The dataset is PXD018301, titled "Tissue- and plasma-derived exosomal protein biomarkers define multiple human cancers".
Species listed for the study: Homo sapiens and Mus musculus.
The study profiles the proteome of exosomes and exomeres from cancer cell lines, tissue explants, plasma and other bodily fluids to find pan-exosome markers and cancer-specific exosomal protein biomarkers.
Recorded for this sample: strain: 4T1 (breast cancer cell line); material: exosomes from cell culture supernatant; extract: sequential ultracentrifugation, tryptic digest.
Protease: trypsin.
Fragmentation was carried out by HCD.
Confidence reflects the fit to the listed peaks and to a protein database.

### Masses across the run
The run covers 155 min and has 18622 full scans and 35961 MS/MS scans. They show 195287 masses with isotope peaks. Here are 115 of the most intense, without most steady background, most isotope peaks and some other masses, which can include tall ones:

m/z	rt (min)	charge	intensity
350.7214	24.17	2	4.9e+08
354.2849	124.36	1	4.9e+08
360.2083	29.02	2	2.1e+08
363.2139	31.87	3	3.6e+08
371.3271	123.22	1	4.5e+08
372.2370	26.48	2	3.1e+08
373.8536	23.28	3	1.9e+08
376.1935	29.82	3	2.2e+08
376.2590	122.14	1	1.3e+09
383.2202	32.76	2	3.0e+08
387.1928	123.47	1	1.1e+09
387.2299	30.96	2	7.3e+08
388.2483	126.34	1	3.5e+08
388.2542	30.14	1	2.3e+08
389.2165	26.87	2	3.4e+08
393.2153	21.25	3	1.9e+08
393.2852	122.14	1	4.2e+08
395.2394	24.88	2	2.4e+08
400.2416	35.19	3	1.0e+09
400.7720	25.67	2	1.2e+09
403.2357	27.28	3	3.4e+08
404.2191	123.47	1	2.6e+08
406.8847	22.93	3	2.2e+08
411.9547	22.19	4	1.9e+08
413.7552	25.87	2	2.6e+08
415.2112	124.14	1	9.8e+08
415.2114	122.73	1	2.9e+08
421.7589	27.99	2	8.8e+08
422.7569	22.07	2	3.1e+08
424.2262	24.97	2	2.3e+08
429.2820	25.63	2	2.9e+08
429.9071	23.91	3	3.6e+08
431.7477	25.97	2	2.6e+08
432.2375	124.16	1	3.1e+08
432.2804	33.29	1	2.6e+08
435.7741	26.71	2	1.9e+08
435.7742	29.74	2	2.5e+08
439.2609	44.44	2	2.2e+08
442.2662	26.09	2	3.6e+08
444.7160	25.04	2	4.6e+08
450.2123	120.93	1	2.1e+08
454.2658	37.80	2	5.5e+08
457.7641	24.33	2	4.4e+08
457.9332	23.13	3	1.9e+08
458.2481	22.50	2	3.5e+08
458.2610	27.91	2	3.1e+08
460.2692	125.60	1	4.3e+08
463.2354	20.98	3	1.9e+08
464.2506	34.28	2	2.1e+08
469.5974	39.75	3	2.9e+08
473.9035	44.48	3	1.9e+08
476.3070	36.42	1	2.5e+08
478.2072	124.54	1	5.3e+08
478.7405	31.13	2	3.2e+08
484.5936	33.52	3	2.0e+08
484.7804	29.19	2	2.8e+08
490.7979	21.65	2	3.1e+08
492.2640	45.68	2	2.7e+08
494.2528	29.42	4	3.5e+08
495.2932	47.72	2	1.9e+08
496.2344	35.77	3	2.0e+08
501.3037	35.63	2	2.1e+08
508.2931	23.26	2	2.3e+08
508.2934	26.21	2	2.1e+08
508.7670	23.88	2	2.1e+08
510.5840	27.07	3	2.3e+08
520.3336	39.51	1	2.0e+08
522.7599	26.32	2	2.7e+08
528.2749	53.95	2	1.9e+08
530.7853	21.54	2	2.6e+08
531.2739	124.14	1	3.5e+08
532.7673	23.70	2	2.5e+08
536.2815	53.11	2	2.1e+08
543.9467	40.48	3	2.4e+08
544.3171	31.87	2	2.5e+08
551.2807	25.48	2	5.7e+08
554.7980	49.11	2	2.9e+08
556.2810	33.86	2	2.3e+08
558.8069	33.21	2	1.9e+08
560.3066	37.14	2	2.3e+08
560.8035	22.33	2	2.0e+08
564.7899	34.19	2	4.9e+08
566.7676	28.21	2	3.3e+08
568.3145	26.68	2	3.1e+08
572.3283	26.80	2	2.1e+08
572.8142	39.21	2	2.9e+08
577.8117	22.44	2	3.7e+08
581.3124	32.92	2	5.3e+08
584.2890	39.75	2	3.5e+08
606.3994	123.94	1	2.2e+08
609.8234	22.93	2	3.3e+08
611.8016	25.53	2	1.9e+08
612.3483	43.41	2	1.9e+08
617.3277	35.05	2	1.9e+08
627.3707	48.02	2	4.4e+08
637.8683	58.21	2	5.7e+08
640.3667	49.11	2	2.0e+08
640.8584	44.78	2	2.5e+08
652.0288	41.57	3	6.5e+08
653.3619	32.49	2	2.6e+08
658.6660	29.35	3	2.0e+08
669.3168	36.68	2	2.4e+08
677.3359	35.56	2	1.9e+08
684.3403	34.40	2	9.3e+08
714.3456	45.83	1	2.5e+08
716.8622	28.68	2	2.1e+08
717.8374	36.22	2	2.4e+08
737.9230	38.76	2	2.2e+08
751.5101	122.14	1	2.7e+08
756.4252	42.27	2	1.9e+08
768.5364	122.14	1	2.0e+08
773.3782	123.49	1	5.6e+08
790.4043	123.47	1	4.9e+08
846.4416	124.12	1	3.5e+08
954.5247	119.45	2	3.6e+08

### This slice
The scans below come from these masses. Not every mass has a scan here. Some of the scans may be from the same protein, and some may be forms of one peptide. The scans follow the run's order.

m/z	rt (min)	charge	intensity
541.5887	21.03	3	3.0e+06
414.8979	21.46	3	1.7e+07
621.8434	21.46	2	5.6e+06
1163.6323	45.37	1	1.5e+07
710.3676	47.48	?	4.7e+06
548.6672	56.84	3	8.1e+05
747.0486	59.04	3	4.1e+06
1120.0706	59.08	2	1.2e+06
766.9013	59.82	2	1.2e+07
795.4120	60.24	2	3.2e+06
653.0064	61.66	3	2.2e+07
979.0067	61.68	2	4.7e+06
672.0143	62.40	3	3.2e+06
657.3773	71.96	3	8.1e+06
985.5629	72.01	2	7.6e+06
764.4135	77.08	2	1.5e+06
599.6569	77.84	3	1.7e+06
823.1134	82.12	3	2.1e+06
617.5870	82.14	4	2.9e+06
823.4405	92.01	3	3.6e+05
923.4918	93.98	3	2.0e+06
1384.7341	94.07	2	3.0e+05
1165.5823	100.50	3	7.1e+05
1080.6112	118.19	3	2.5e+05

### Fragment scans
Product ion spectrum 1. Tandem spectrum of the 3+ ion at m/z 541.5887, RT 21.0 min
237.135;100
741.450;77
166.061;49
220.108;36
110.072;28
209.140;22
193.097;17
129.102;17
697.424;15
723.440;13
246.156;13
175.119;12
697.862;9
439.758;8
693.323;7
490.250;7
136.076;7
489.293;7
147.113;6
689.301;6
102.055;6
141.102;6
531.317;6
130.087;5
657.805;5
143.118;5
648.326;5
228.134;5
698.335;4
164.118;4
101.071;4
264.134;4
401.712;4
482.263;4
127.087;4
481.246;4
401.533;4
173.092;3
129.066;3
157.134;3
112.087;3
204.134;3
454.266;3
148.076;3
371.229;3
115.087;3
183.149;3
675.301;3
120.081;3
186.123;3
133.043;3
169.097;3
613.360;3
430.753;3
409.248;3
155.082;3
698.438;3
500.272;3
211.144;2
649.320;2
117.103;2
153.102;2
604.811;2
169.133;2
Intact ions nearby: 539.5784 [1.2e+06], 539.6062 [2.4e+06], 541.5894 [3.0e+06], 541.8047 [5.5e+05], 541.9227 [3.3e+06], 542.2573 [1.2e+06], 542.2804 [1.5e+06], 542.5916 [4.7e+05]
Ions assigned: no ion series assigned
Match: not identified

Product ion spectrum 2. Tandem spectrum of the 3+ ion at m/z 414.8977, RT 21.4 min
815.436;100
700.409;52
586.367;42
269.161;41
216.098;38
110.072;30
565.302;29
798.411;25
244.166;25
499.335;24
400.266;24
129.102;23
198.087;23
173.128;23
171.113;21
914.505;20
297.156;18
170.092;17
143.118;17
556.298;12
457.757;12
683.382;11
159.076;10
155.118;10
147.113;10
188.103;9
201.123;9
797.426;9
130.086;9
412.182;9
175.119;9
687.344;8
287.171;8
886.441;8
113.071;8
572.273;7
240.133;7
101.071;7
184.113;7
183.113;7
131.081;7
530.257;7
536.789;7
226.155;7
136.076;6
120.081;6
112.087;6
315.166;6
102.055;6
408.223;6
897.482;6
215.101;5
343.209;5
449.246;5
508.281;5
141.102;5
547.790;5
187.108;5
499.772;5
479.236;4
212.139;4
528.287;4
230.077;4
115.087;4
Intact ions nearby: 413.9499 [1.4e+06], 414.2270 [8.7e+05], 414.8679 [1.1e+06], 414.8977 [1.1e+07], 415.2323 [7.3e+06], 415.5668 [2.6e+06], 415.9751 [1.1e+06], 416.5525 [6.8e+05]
Ions assigned: y1 +K 147.113; y2 +P 244.166; y3 +R 400.266; y4 +V 499.335; y5 +S 586.367; y6 +N 700.409; y7 +D 815.436; y7++ 408.223; y8 +V 914.505; y8++ 457.757; y9++ +T 508.281; y10++ +G 536.789; y11++ +G 565.302; b2 +IG 171.113; y1-H2O 129.102; y1-NH3 130.086; y2-H2O 226.155; y6-NH3 683.382; y7-H2O 797.426; y7-NH3 798.411; y8-NH3 897.482; y8-NH3++ 449.246; y9-NH3++ 499.772; y11-H2O++ 556.298; a2 143.118; int GT-CO 131.081; int GT 159.076; int TV-CO 173.128; int TV-H2O 183.113; int SV 187.108; int GGT-H2O 198.087; int TV 201.123; int VD 215.101; int GGT 216.098; int DN 230.077; int GGTV 315.166; int SVR 343.209; imm. R-NH3 112.087
Match: IGGTVDNSVRPK (99%)

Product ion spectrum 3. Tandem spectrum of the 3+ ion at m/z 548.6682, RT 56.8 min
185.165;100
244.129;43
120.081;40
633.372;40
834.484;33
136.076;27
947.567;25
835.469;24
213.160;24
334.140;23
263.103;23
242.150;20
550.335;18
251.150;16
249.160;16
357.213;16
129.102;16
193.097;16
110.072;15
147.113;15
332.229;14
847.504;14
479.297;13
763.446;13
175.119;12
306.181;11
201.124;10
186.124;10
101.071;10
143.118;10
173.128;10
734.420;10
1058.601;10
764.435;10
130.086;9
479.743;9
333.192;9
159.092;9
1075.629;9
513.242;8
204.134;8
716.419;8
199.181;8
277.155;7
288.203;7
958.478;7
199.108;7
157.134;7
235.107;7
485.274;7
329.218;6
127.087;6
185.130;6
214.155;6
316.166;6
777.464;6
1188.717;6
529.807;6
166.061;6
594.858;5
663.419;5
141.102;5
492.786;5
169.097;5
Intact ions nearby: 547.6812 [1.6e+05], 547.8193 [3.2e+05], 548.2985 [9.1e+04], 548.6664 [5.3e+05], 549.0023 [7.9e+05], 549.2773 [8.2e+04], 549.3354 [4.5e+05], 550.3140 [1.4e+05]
Ions assigned: y1 +K 147.113; y2 +K[Carbamidomethyl] 332.229; y3 +F 479.297; y4 +A 550.335; y5 +I 663.419; y6 +N 777.464; y7 +G 834.484; y8 +L 947.567; y9 +Q 1075.629; y10 +L 1188.717; y10++ 594.858; y13++ +SGV 716.419; b2 +VI 213.160; b4 +SG 357.213; y1-H2O 129.102; y1-NH3 130.086; y9-NH3 1058.601; y9-NH3++ 529.807; a2 185.165; a4 329.218; int IA-CO 157.134; int IS-CO 173.128; int IA 185.130; int IS 201.124; int LQ-CO 214.155; int LQ 242.150; int SGV 244.129; int FK[Carbamidomethyl] 333.192; imm. Q 101.071; imm. F 120.081
Match: VISGVLQLGNIAFK[Carbamidomethyl]K (75%)

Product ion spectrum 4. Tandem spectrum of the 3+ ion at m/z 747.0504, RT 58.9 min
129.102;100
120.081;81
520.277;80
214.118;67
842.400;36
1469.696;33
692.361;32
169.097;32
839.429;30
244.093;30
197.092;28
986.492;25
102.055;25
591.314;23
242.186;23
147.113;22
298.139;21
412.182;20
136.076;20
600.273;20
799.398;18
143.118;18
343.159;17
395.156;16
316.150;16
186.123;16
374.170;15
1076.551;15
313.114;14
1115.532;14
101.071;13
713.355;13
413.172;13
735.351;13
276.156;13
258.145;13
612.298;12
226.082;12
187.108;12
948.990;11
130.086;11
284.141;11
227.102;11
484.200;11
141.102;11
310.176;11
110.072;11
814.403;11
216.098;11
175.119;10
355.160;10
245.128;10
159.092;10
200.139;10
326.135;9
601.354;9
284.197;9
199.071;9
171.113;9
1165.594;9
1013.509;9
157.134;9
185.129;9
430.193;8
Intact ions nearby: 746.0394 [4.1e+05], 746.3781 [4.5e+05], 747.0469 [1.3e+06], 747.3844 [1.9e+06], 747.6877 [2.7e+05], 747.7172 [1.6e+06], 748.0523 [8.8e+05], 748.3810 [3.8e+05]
Ions assigned: y1 +K 147.113; y2 +E 276.156; y4 +PF 520.277; y5 +A 591.314; y6 +T 692.361; y7 +F 839.429; y8 +F 986.492; y9 +E 1115.532; y12 +PEQ 1469.696; y12++ 735.351; y13++ +K 799.398; y16++ +SVI 948.990; y17++ +E 1013.509; b2 +VN 214.118; b3 +E 343.159; b4 +S 430.193; y1-H2O 129.102; y1-NH3 130.086; y2-H2O 258.145; b2-NH3 197.092; b3-NH3 326.135; b4-H2O 412.182; a2 186.123; int AP-CO 141.102; int AP 169.097; int SV 187.108; int NE-CO 216.098; int NE-H2O 226.082; int PE 227.102; int IK 242.186; int NE 244.093; int PF 245.128; int ESV-H2O 298.139; int ESV 316.150; int PEQ 355.160; int PFE 374.170; int PEQE 484.200; imm. Q 101.071; imm. E 102.055; imm. F 120.081
Match: VNESVIKPEQEFFTAPFEK (99%)

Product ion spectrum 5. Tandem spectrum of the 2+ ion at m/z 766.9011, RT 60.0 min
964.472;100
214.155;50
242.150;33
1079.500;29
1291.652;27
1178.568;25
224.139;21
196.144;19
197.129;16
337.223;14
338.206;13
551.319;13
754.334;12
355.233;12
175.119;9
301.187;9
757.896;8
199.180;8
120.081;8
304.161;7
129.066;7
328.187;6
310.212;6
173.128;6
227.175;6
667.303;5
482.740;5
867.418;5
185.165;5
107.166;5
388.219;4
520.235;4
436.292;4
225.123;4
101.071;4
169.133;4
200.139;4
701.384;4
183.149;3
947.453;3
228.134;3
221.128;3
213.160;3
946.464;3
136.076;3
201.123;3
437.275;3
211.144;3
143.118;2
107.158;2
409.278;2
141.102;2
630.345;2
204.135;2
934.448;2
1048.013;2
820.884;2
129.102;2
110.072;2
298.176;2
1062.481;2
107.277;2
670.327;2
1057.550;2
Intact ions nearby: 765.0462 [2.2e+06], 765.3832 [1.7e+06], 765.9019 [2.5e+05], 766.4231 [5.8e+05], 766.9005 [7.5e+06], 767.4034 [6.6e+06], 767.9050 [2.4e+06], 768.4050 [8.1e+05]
Ions assigned: y1 +R 175.119; y2 +E 304.161; y4 +SE 520.235; y5 +F 667.303; y6 +S 754.334; y7 +L 867.418; y8 +P 964.472; y8++ 482.740; y9 +D 1079.500; y10 +V 1178.568; y11 +I 1291.652; b2 +QI 242.150; b3 +I 355.233; y8-H2O 946.464; y8-NH3 947.453; y9-NH3 1062.481; b2-H2O 224.139; b2-NH3 225.123; b3-H2O 337.223; b3-NH3 338.206; b4-H2O 436.292; b4-NH3 437.275; b5-H2O 551.319; a1 101.071; a2 214.155; precursor-H2O++ 757.896; int LS-CO 173.128; int PL-CO 183.149; int IV-CO 185.165; int II-CO 199.180; int LS 201.123; int PL 211.144; int IV 213.160; int II 227.175; int PLS 298.176; int IVD 328.187; imm. F 120.081
Match: QIIVDPLSFSEER (99%)

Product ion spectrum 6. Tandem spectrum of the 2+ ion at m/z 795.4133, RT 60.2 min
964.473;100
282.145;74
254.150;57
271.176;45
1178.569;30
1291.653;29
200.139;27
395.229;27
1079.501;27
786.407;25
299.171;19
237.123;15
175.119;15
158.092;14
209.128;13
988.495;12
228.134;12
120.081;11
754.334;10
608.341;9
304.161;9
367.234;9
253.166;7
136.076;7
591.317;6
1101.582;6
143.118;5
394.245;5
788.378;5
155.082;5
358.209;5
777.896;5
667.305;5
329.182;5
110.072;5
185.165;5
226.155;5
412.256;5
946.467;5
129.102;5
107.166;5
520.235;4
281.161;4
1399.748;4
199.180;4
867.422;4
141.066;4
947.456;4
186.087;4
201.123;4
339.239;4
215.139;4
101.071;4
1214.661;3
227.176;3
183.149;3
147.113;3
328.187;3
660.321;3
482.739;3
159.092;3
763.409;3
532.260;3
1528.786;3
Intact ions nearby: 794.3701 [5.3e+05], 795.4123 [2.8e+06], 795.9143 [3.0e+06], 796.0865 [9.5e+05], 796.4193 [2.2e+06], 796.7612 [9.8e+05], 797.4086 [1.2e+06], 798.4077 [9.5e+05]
Compared with scan 5, the neutral mass is about 57.02 Da heavier. Shared peaks include that scan's y5, y6, y7, y8, y8++, y9, y10 and y11. Shifted by that mass: that scan's b2 to 299.171, b3 to 412.256.
Ions assigned: y1 +R 175.119; y2 +E 304.161; y4 +SE 520.235; y5 +F 667.305; y6 +S 754.334; y7 +L 867.422; y8 +P 964.473; y8++ 482.739; y9 +D 1079.501; y10 +V 1178.569; y11 +I 1291.653; b1 +[Carbamidomethyl]-Q 186.087; b2 +I 299.171; b3 +I 412.256; y8-H2O 946.467; y8-NH3 947.456; b2-H2O 281.161; b2-NH3 282.145; b3-H2O 394.245; b3-NH3 395.229; b5-H2O 608.341; a1 158.092; a2 271.176; precursor-H2O++ 786.407; int II-CO 199.180; int LS 201.123; int II 227.176; int IVD 328.187; imm. Q 101.071; imm. F 120.081
Match: [Carbamidomethyl]-QIIVDPLSFSEER (50%)

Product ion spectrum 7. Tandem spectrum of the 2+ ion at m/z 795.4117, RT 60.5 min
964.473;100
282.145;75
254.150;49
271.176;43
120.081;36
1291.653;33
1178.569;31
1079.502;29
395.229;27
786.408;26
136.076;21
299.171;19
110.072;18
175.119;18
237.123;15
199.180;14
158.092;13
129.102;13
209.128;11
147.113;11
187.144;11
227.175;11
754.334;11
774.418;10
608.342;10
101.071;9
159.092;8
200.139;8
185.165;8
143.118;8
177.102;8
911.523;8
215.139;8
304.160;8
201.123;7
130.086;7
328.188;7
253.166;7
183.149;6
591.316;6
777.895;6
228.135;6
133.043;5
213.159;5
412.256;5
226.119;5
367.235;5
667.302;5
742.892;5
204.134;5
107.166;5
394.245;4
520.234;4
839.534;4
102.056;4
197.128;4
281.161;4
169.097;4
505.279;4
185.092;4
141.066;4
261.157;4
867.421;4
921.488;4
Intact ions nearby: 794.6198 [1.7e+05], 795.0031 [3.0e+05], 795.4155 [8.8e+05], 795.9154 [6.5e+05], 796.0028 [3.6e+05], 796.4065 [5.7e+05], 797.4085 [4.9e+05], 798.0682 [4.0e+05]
Ions assigned: no ion series assigned
Match: no peptide assigned

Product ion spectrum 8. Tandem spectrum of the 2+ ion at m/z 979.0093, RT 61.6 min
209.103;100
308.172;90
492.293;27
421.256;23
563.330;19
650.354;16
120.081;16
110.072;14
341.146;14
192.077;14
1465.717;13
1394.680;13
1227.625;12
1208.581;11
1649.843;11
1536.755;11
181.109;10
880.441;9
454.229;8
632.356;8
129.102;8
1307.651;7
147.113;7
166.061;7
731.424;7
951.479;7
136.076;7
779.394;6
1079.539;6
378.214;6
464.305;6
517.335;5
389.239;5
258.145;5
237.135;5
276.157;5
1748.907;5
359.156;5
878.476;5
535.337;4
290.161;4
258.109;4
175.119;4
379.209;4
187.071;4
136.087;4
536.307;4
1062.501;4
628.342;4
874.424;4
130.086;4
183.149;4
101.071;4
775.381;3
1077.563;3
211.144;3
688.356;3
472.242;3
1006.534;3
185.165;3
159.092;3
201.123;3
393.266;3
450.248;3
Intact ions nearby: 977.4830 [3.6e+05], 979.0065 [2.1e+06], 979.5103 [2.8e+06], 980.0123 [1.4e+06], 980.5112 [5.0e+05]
Ions assigned: y1 +K 147.113; y2 +E 276.157; y3 +L 389.239; y4 +F 536.307; y6 +EN 779.394; y7 +T 880.441; y8 +A 951.479; y9 +Q 1079.539; y10 +E 1208.581; y12 +SV 1394.680; y13 +A 1465.717; y14 +A 1536.755; y15 +L 1649.843; y16 +V 1748.907; b2 +AH 209.103; b3 +V 308.172; b4 +L 421.256; b5 +A 492.293; b6 +A 563.330; b9 +SVE 878.476; b10 +Q 1006.534; b11 +A 1077.563; b13 +TE 1307.651; y1-H2O 129.102; y1-NH3 130.086; y2-H2O 258.145; y9-NH3 1062.501; b3-H2O 290.161; b7-H2O 632.356; b8-H2O 731.424; a2 181.109; a6 535.337; int HV 237.135; int EQ 258.109; imm. Q 101.071; imm. H 110.072; imm. F 120.081
Match: AHVLAASVEQATENFLEK (99%)

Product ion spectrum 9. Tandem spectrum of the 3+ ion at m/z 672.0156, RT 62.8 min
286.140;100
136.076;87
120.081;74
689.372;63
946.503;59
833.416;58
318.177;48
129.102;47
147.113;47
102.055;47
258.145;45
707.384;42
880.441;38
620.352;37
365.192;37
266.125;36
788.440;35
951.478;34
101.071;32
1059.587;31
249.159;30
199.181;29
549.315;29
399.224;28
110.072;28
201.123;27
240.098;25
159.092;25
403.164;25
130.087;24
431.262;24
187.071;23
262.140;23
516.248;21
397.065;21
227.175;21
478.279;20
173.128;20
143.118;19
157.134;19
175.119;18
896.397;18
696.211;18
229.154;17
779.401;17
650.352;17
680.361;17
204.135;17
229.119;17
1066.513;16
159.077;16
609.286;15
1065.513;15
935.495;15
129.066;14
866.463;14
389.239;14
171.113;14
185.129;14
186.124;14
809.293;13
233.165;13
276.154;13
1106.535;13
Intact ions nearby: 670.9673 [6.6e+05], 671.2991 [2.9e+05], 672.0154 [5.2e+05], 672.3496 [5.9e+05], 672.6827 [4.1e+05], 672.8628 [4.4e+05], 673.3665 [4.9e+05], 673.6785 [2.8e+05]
Relative to scan 8, this peptide measures about 57.02 Da heavier. Recurring here: that scan's y1, y2, y3, y6, y7 and y8. Moved by the same mass: that scan's b2 to 266.125, b3 to 365.192, b4 to 478.279, b5 to 549.315, b6 to 620.352.
Ions assigned: y1 +K 147.113; y2 +E 276.154; y3 +L 389.239; y5 +NF 650.352; y6 +E 779.401; y7 +T 880.441; y8 +A 951.478; b1 +[Carbamidomethyl]-A 129.066; b2 +H 266.125; b3 +V 365.192; b4 +L 478.279; b5 +A 549.315; b6 +A 620.352; b7 +S 707.384; b9 +VE 935.495; y1-H2O 129.102; y1-NH3 130.087; y2-H2O 258.145; b7-H2O 689.372; b8-H2O 788.440; a1 101.071; imm. E 102.055; imm. H 110.072; imm. F 120.081
Match: [Carbamidomethyl]-AHVLAASVEQATENFLEK (80%) or AH[Carbamidomethyl]VLAASVEQATENFLEK (10%)
The doubt is over which residue is modified.

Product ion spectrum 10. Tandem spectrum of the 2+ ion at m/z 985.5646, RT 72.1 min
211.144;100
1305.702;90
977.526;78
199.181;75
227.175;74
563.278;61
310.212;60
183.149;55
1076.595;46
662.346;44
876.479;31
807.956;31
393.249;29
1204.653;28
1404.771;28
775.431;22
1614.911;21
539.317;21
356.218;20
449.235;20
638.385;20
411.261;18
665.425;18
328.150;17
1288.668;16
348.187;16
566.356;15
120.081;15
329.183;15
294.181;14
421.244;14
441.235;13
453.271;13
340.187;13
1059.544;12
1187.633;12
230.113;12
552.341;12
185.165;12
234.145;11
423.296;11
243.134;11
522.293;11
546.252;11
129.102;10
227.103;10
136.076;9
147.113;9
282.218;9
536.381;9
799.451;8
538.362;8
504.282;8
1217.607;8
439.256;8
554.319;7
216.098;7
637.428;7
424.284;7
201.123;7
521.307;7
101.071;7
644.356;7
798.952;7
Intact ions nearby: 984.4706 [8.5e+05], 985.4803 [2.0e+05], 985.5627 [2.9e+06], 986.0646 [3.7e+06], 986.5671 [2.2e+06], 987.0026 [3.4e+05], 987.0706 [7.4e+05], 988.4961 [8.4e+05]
Ions assigned: y1 +K 147.113; y2 +S 234.145; y3 +N 348.187; y4 +T 449.235; y5 +N 563.278; y6 +V 662.346; y7 +L 775.431; y8 +T 876.479; y9 +T 977.526; y10 +V 1076.595; y11 +Q 1204.653; y12 +T 1305.702; y13 +V 1404.771; y15 +PL 1614.911; y15++ 807.956; b2 +LL 227.175; b3 +E 356.218; b4 +P 453.271; b5 +L 566.356; b6 +V 665.425; y1-H2O 129.102; y5-NH3 546.252; y11-NH3 1187.633; y12-NH3 1288.668; y15-H2O++ 798.952; y15-NH3++ 799.451; a2 199.181; a5 538.362; a6 637.428; int PL-CO 183.149; int VT 201.123; int PL 211.144; int NT 216.098; int EP 227.103; int TQ 230.113; int LE 243.134; int PLV 310.212; int VTQ 329.183; int LEP 340.187; int PLVT 411.261; int EPLV 439.256; int PLVTQ 539.317; int PLVTQV 638.385; imm. Q 101.071
Match: LLEPLVTQVTTLVNTNSK (95%)

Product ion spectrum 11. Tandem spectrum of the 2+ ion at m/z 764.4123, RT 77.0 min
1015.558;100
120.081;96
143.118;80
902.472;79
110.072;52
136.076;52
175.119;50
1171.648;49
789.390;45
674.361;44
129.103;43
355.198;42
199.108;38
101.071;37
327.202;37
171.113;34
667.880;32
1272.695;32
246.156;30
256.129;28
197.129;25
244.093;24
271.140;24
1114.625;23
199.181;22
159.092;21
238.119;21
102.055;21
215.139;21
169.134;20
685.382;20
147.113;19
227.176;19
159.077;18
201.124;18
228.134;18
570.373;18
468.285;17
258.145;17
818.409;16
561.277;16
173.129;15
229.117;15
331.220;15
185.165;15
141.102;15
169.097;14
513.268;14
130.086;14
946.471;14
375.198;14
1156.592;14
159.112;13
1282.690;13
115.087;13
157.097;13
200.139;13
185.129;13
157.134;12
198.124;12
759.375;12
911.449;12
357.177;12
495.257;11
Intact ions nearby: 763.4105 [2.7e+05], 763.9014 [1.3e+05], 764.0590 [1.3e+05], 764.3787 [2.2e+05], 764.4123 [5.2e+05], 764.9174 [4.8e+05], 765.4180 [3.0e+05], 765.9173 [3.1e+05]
Ions assigned: y1 +R 175.119; y2 +A 246.156; y3 +E 375.198; y4 +W 561.277; y5 +L 674.361; y6 +D 789.390; y7 +L 902.472; y8 +I 1015.558; y9 +V 1114.625; y10 +G 1171.648; y11 +T 1272.695; y12++ +P 685.382; b2 +AS 159.077; b3 +P 256.129; b4 +T 357.177; b6 +GV 513.268; b3-H2O 238.119; b6-H2O 495.257; a3 228.134; int TGV 258.145; int PTGV 355.198; int PTGVI 468.285; imm. E 102.055; imm. W 159.092
Match: ASPTGVILDLWEAR (99%)

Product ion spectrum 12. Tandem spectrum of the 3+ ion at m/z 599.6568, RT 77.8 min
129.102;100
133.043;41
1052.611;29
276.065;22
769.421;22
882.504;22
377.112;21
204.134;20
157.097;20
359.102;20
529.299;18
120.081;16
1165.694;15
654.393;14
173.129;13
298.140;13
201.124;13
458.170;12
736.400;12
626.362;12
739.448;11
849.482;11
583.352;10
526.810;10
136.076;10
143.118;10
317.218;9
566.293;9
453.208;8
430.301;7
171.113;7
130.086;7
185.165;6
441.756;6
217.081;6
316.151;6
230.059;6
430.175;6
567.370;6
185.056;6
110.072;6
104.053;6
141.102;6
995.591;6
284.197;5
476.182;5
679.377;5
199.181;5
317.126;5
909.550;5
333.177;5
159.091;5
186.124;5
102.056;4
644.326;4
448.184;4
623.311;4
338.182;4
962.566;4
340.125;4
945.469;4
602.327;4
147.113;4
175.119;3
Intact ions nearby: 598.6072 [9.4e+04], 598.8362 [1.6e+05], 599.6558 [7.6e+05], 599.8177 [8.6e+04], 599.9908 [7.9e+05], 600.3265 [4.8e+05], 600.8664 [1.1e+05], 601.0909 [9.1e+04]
Ions assigned: no ion series assigned
Match: none found

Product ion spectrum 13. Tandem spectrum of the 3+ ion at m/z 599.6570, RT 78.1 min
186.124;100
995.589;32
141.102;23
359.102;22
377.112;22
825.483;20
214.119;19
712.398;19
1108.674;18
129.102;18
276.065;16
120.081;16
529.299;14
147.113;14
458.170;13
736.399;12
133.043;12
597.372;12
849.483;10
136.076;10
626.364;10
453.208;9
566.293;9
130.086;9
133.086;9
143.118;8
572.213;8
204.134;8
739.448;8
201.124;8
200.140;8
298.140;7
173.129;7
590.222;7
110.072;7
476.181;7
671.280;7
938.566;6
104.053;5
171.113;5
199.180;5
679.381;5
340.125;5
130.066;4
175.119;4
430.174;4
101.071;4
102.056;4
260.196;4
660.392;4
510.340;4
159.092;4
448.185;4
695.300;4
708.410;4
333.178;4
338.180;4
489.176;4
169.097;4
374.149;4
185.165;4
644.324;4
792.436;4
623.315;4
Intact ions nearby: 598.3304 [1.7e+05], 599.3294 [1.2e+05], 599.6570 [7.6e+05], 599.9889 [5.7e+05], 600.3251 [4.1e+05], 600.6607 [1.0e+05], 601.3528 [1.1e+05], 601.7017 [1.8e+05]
Ions assigned: y1 +K 147.113; y2 +I 260.196; y4 +HL 510.340; y5 +S 597.372; y6 +D 712.398; y7 +L 825.483; y8 +L 938.566; y9 +G 995.589; y10 +L 1108.674; b2 +[Carbamidomethyl]-GV 214.119; b3 +C[Carbamidomethyl] 374.149; b4 +D 489.176; b5 +T 590.222; y1-H2O 129.102; y1-NH3 130.086; b5-H2O 572.213; b6-H2O 671.280; a2 186.124; int LG-CO 143.118; int LG 171.113; int TV-CO 173.129; int TV 201.124; int C[Carbamidomethyl]D 276.065; int SHL 338.180; int DSH 340.125; int C[Carbamidomethyl]DT-H2O 359.102; int C[Carbamidomethyl]DT 377.112; int LDSH 453.208; int VC[Carbamidomethyl]DT 476.181; imm. H 110.072; imm. C(cam) 133.043
Match: [Carbamidomethyl]-GVC[Carbamidomethyl]DTVLGLLDSHLIK (70%)

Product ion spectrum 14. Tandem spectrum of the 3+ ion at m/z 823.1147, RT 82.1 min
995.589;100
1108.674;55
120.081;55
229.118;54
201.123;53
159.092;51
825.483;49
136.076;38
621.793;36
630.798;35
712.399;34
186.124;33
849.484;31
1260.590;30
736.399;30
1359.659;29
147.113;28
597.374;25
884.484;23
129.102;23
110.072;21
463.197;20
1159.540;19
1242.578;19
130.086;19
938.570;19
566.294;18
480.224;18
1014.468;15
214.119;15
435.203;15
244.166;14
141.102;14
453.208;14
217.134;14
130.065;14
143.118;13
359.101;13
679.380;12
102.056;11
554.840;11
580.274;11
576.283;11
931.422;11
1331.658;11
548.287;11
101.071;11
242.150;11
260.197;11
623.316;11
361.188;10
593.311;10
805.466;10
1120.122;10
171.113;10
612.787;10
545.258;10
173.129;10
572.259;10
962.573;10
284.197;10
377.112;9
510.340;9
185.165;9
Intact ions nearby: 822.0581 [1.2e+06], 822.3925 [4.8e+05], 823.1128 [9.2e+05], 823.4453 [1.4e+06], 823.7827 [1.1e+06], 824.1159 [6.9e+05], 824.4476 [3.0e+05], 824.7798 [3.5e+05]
Ions assigned: y1 +K 147.113; y2 +I 260.197; y4 +HL 510.340; y5 +S 597.374; y6 +D 712.399; y7 +L 825.483; y8 +L 938.570; y9 +G 995.589; y10 +L 1108.674; y10++ 554.840; b2 +VE 229.118; b8 884.484; b10 +C[Carbamidomethyl]D 1159.540; b10++ 580.274; b11 +T 1260.590; b11++ 630.798; b12 +V 1359.659; y1-H2O 129.102; y1-NH3 130.086; b11-H2O 1242.578; b11-H2O++ 621.793; a2 201.123; a12 1331.658; int LG-CO 143.118; int LG 171.113; int LGL 284.197; int C[Carbamidomethyl]DT-H2O 359.101; int C[Carbamidomethyl]DT 377.112; int LDSH 453.208; imm. E 102.056; imm. H 110.072
Match: VETELRGVC[Carbamidomethyl]DTVLGLLDSHLIK (99%)

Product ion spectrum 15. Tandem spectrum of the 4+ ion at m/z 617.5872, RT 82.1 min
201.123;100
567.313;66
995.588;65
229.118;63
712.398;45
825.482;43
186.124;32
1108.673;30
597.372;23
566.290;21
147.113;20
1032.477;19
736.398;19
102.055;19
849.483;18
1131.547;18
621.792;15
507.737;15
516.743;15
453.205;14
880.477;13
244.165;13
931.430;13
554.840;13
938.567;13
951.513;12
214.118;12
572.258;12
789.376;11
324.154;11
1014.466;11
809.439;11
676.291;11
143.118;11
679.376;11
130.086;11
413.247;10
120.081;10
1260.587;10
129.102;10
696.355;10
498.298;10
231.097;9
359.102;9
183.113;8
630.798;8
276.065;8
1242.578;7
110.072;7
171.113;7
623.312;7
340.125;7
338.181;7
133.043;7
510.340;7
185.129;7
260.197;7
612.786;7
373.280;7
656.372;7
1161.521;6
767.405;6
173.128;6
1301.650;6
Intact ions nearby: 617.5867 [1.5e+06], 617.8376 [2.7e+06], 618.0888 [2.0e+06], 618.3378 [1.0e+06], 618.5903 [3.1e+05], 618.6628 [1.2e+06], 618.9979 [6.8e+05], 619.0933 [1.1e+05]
The same neutral mass as scan 14, at another charge and at about the same time. The peaks in common include that scan's y4, y5, y6, y7, y8, y9, y10 and y10++.
Ions assigned: y1 +K 147.113; y2 +I 260.197; y3 +L 373.280; y4 +H 510.340; y5 +S 597.372; y6 +D 712.398; y7 +L 825.482; y7++ 413.247; y8 +L 938.567; y9 +G 995.588; y9++ 498.298; y10 +L 1108.673; y10++ 554.840; b2 +VE 229.118; b11 1260.587; b11++ 630.798; y1-H2O 129.102; y1-NH3 130.086; b7-H2O 767.405; b11-H2O 1242.578; b11-H2O++ 621.792; a2 201.123; int LG-CO 143.118; int LG 171.113; int ET 231.097; int C[Carbamidomethyl]D 276.065; int SHL 338.181; int DSH 340.125; int LDSH 453.205; imm. E 102.055; imm. H 110.072; imm. C(cam) 133.043
Match: VETELRGVC[Carbamidomethyl]DTVLGLLDSHLIK (99%)
Apparently also in the isolation window: NVFDEAILAALEPPEPK, charge 3, m/z 618.33; its peaks: b2 214.118; y2 244.165; y5 567.313; b6 676.291; y6 696.355; b7 789.376; y7 809.439; y8 880.477; y9 951.513

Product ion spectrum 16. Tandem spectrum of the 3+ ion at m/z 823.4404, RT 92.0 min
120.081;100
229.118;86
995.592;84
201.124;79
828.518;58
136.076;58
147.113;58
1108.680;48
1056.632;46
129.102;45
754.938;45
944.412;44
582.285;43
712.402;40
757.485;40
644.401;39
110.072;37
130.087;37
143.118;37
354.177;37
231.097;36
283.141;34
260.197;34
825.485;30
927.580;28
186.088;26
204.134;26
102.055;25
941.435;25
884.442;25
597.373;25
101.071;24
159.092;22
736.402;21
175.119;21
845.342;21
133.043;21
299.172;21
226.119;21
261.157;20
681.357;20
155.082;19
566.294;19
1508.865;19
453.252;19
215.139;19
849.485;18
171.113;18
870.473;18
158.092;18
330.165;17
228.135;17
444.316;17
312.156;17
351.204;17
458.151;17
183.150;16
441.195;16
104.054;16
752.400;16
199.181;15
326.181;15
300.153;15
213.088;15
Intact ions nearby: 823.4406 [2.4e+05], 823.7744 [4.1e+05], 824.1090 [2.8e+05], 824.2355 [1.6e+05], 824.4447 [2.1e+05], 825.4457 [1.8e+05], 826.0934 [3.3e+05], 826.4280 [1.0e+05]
Ions assigned: y1 +K 147.113; y2 +I 260.197; y5 +SHL 597.373; y6 +D 712.402; y7 +L 825.485; y9 +GL 995.592; y10 +L 1108.680; y16++ 870.473; b2 +VE 229.118; b3 +T 330.165; y1-H2O 129.102; y1-NH3 130.087; b3-H2O 312.156; b4-H2O 441.195; a2 201.124; imm. E 102.055; imm. H 110.072; imm. C(cam) 133.043
Match: VETELRGVC[Carbamidomethyl]DTVLGLLDSHLIK selected as M+1 (90%)

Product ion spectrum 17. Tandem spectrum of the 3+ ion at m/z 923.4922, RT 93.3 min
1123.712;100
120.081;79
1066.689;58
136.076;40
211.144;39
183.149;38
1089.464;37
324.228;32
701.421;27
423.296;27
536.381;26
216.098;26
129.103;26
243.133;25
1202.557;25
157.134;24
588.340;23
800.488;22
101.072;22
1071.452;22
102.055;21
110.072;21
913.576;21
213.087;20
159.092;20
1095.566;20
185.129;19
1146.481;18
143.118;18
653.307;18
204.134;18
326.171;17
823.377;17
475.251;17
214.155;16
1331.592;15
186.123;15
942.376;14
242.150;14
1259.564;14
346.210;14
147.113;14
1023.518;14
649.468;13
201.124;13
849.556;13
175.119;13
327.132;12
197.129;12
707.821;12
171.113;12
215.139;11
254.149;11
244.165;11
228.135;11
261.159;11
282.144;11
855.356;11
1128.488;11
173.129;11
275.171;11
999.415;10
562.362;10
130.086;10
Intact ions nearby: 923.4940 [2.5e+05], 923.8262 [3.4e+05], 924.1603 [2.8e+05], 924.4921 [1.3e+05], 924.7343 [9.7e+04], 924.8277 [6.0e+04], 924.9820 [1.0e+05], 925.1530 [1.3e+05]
Ions assigned: no ion series assigned
Match: unknown

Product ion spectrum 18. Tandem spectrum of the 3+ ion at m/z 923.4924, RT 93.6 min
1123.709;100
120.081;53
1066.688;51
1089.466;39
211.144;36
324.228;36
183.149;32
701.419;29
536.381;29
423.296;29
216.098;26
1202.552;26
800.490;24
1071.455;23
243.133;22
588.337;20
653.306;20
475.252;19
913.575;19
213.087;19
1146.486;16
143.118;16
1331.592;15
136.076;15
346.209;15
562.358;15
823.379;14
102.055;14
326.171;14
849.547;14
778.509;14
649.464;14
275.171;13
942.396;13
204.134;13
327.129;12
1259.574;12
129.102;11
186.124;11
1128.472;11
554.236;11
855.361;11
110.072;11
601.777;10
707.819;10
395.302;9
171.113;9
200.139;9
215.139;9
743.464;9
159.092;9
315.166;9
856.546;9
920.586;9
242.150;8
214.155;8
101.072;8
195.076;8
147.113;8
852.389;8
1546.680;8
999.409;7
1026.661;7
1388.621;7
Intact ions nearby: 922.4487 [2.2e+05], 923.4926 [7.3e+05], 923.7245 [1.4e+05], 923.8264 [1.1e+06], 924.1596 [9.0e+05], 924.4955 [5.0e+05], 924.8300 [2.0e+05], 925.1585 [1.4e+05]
Ions assigned: no ion series assigned
Match: unidentified

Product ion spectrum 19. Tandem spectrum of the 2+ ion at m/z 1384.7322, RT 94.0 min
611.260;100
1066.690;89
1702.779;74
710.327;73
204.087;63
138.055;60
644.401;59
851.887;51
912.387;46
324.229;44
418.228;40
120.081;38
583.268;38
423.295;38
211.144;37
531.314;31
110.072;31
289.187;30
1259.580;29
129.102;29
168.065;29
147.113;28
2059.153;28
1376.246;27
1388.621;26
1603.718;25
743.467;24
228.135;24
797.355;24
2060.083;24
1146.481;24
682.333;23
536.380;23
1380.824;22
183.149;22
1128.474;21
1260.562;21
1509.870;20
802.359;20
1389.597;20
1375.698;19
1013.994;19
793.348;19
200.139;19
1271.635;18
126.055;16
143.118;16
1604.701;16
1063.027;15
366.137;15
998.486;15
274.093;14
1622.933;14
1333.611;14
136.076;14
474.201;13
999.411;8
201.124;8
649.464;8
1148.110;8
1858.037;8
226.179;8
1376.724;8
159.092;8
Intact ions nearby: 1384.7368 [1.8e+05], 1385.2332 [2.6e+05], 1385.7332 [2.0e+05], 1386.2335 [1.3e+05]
Ions assigned: y1 +K 147.113; y3 +AA 289.187; y4 +E 418.228; y5 +I 531.314; y6 +L 644.401; y7 +V 743.467; y10 +PLL 1066.690; y13 +TNV 1380.824; y14 +E 1509.870; y19 2059.153; b2 +[Carbamidomethyl]-AV 228.135; b4 +MD 474.201; b5 +H 611.260; b6 +V 710.327; b7 +S 797.355; b8 +D 912.387; b9 +S 999.411; b10 +F 1146.481; b11 +L 1259.580; b12 +E 1388.621; b14 +TN 1603.718; b14++ 802.359; b15 +V 1702.779; b15++ 851.887; b19++ 1063.027; y1-H2O 129.102; y2-NH3 201.124; b10-H2O 1128.474; b14-H2O++ 793.348; a2 200.139; a5 583.268; a6 682.333; precursor-H2O++ 1375.698; int PL-CO 183.149; int PL 211.144; int PLL 324.229; int VPLL 423.295; int PLLVL 536.380; int PLLVLI 649.464; imm. H 110.072; imm. F 120.081
Match: [Carbamidomethyl]-AVMDHVSDSFLETNVPLLVLIEAAK (40%) or AVM[Carbamidomethyl]DHVSDSFLETNVPLLVLIEAAK (5%)
The doubt is over which residue is modified.

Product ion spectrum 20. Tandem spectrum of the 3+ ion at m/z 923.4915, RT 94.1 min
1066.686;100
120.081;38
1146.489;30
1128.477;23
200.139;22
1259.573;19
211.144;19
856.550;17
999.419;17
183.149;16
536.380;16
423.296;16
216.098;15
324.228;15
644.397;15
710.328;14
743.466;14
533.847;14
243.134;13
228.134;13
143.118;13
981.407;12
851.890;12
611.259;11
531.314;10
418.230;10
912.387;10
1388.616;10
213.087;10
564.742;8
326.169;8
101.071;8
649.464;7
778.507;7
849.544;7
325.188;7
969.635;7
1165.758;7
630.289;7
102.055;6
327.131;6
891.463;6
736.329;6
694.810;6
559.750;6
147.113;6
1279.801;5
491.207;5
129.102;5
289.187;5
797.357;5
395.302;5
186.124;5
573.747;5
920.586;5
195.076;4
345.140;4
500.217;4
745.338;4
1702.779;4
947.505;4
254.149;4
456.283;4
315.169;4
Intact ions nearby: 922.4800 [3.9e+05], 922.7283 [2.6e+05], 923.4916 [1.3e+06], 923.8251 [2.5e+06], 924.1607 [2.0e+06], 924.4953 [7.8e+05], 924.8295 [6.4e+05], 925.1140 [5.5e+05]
Ions assigned: y1 +K 147.113; y3 +AA 289.187; y4 +E 418.230; y5 +I 531.314; y6 +L 644.397; y7 +V 743.466; y8 +L 856.550; y9 +L 969.635; y10 +P 1066.686; y10++ 533.847; y11 +V 1165.758; y12 +N 1279.801; b2 +[Carbamidomethyl]-AV 228.134; b5 +MDH 611.259; b6 +V 710.328; b7 +S 797.357; b8 +D 912.387; b9 +S 999.419; b9++ 500.217; b10 +F 1146.489; b10++ 573.747; b11 +L 1259.573; b11++ 630.289; b12 +E 1388.616; b12++ 694.810; b13++ +T 745.338; b15 +NV 1702.779; b15++ 851.890; y1-H2O 129.102; b9-H2O 981.407; b9-H2O++ 491.207; b10-H2O 1128.477; b10-H2O++ 564.742; b13-H2O++ 736.329; a1 101.071; a2 200.139; int PL-CO 183.149; int PL 211.144; int TN 216.098; int LE 243.134; int TNV 315.169; int PLL 324.228; int ETN-H2O 327.131; int ETN 345.140; int VPLL 423.296; int PLLVL 536.380; int PLLVLI 649.464; imm. E 102.055; imm. F 120.081
Match: [Carbamidomethyl]-AVMDHVSDSFLETNVPLLVLIEAAK (55%)

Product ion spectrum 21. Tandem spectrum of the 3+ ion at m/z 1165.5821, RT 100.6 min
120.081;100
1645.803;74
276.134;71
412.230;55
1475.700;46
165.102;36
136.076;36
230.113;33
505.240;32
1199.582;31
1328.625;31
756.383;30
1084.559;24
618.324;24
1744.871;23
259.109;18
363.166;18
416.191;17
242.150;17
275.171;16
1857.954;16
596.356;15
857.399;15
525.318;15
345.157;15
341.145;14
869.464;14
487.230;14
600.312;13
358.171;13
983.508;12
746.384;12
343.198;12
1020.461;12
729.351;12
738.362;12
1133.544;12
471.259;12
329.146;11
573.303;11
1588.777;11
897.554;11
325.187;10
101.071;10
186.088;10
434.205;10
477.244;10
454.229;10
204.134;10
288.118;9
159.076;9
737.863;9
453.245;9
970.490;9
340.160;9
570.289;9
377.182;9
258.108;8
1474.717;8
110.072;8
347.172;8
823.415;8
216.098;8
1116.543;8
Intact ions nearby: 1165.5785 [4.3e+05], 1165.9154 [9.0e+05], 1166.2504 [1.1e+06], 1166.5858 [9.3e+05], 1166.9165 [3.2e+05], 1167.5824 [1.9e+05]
Ions assigned: no ion series assigned
Match: unidentified

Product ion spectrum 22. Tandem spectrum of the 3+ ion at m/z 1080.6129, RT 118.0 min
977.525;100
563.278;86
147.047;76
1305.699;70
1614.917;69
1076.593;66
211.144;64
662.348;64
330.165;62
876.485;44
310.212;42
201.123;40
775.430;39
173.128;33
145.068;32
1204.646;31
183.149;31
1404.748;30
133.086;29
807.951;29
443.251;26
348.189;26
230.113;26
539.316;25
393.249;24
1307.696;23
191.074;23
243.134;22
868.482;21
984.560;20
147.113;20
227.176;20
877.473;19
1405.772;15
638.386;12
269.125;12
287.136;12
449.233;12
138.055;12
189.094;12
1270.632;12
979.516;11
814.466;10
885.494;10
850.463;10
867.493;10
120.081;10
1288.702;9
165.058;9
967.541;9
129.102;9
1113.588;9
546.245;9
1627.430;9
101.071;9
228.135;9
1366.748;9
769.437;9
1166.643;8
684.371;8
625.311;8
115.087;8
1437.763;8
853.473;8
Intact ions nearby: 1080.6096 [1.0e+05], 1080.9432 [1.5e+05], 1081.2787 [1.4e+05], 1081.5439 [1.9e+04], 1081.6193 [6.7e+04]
Ions assigned: y1 +K 147.113; y3 +NS 348.189; y4 +T 449.233; y5 +N 563.278; y6 +V 662.348; y7 +L 775.430; y8 +T 876.485; y9 +T 977.525; y10 +V 1076.593; y11 +Q 1204.646; y12 +T 1305.699; y13 +V 1404.748; y15 +PL 1614.917; y15++ 807.951; b2 +SL 201.123; b3 +E 330.165; b4 +I 443.251; y1-H2O 129.102; y5-NH3 546.245; b8-NH3 867.493; a2 173.128; int PL-CO 183.149; int PL 211.144; int LL 227.176; int QV 228.135; int TQ 230.113; int LE 243.134; int PLV 310.212; int PLVTQ 539.316; int PLVTQV 638.386; imm. Q 101.071
Match: SLEIRTLAVERLLEPLVTQVTTLVNTNSK selected as M+2 (90%)

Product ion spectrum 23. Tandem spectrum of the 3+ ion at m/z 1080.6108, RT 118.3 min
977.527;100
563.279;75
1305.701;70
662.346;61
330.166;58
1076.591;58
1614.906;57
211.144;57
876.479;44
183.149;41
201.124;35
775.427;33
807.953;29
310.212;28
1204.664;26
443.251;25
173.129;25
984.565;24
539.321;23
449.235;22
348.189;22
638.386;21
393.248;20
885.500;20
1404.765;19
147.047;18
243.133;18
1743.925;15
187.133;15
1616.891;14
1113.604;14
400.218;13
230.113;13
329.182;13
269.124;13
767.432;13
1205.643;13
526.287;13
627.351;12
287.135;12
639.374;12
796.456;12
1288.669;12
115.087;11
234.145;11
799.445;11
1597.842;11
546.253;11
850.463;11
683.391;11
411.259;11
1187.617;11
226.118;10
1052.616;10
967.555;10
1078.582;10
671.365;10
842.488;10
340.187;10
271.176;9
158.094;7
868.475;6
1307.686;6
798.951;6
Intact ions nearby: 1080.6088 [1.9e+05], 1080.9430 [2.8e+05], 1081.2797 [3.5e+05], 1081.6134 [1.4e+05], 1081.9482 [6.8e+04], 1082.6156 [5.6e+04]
Ions assigned: y2 +SK 234.145; y3 +N 348.189; y4 +T 449.235; y5 +N 563.279; y6 +V 662.346; y7 +L 775.427; y8 +T 876.479; y9 +T 977.527; y10 +V 1076.591; y11 +Q 1204.664; y12 +T 1305.701; y13 +V 1404.765; y15 +PL 1614.906; y15++ 807.953; b2 +SL 201.124; b3 +E 330.166; b4 +I 443.251; y5-NH3 546.253; y11-NH3 1187.617; y12-NH3 1288.669; y15-H2O++ 798.951; y15-NH3++ 799.445; b7-NH3 796.456; a2 173.129; int PL-CO 183.149; int PL 211.144; int TQ 230.113; int LE 243.133; int PLV 310.212; int VTQ 329.182; int LEP 340.187; int PLVT 411.259; int PLVTQ 539.321; int PLVTQV 638.386
Match: SLEIRTLAVERLLEPLVTQVTTLVNTNSK selected as M+2 (90%)

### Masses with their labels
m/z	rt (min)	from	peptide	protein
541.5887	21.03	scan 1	unassigned	-
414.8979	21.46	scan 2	IGGTVDNSVRPK	Ano6
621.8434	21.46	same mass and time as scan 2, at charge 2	IGGTVDNSVRPK	Ano6
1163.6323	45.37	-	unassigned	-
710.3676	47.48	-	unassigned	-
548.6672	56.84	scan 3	VISGVLQLGNIAFK[Carbamidomethyl]K (uncertain)	Myh9, if the peptide is right
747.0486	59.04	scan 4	VNESVIKPEQEFFTAPFEK	Ano6
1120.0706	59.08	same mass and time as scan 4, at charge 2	VNESVIKPEQEFFTAPFEK	Ano6
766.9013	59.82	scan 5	QIIVDPLSFSEER	Ctnna1
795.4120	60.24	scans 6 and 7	[Carbamidomethyl]-QIIVDPLSFSEER (uncertain)	Ctnna1, if the peptide is right
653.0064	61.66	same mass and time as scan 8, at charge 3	AHVLAASVEQATENFLEK	Ctnna1
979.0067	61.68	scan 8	AHVLAASVEQATENFLEK	Ctnna1
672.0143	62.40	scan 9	[Carbamidomethyl]-AHVLAASVEQATENFLEK (site uncertain)	Ctnna1
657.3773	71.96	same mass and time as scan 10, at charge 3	LLEPLVTQVTTLVNTNSK	Ctnna1
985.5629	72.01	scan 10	LLEPLVTQVTTLVNTNSK	Ctnna1
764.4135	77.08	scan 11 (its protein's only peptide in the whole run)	ASPTGVILDLWEAR	Unc5b (rests on one peptide)
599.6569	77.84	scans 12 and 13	[Carbamidomethyl]-GVC[Carbamidomethyl]DTVLGLLDSHLIK (uncertain)	Sfn, if the peptide is right
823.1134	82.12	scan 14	VETELRGVC[Carbamidomethyl]DTVLGLLDSHLIK	Sfn
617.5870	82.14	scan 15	VETELRGVC[Carbamidomethyl]DTVLGLLDSHLIK	Sfn
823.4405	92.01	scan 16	VETELRGVC[Carbamidomethyl]DTVLGLLDSHLIK selected as M+1	Sfn
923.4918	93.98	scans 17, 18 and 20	[Carbamidomethyl]-AVMDHVSDSFLETNVPLLVLIEAAK (uncertain)	Ctnna1, if the peptide is right
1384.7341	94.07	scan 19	[Carbamidomethyl]-AVMDHVSDSFLETNVPLLVLIEAAK (only a guess)	Ctnna1, if the peptide is right
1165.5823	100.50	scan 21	unassigned	-
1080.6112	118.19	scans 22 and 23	SLEIRTLAVERLLEPLVTQVTTLVNTNSK selected as M+2	Ctnna1

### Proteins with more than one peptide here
- Scans 2 and 4: 2 peptides of Anoctamin-6 (Ano6, Q6P9J9). These scans cover residues 171-189 and 898-909 of its 911 residues.
- Scans 5, 8, 9, 10, 22 and 23: 4 peptides of Catenin alpha-1 (Ctnna1, P26231). These scans cover residues 17-45, 58-75 and 288-300 of its 906 residues. Scans 6, 19 and 20 may belong here too.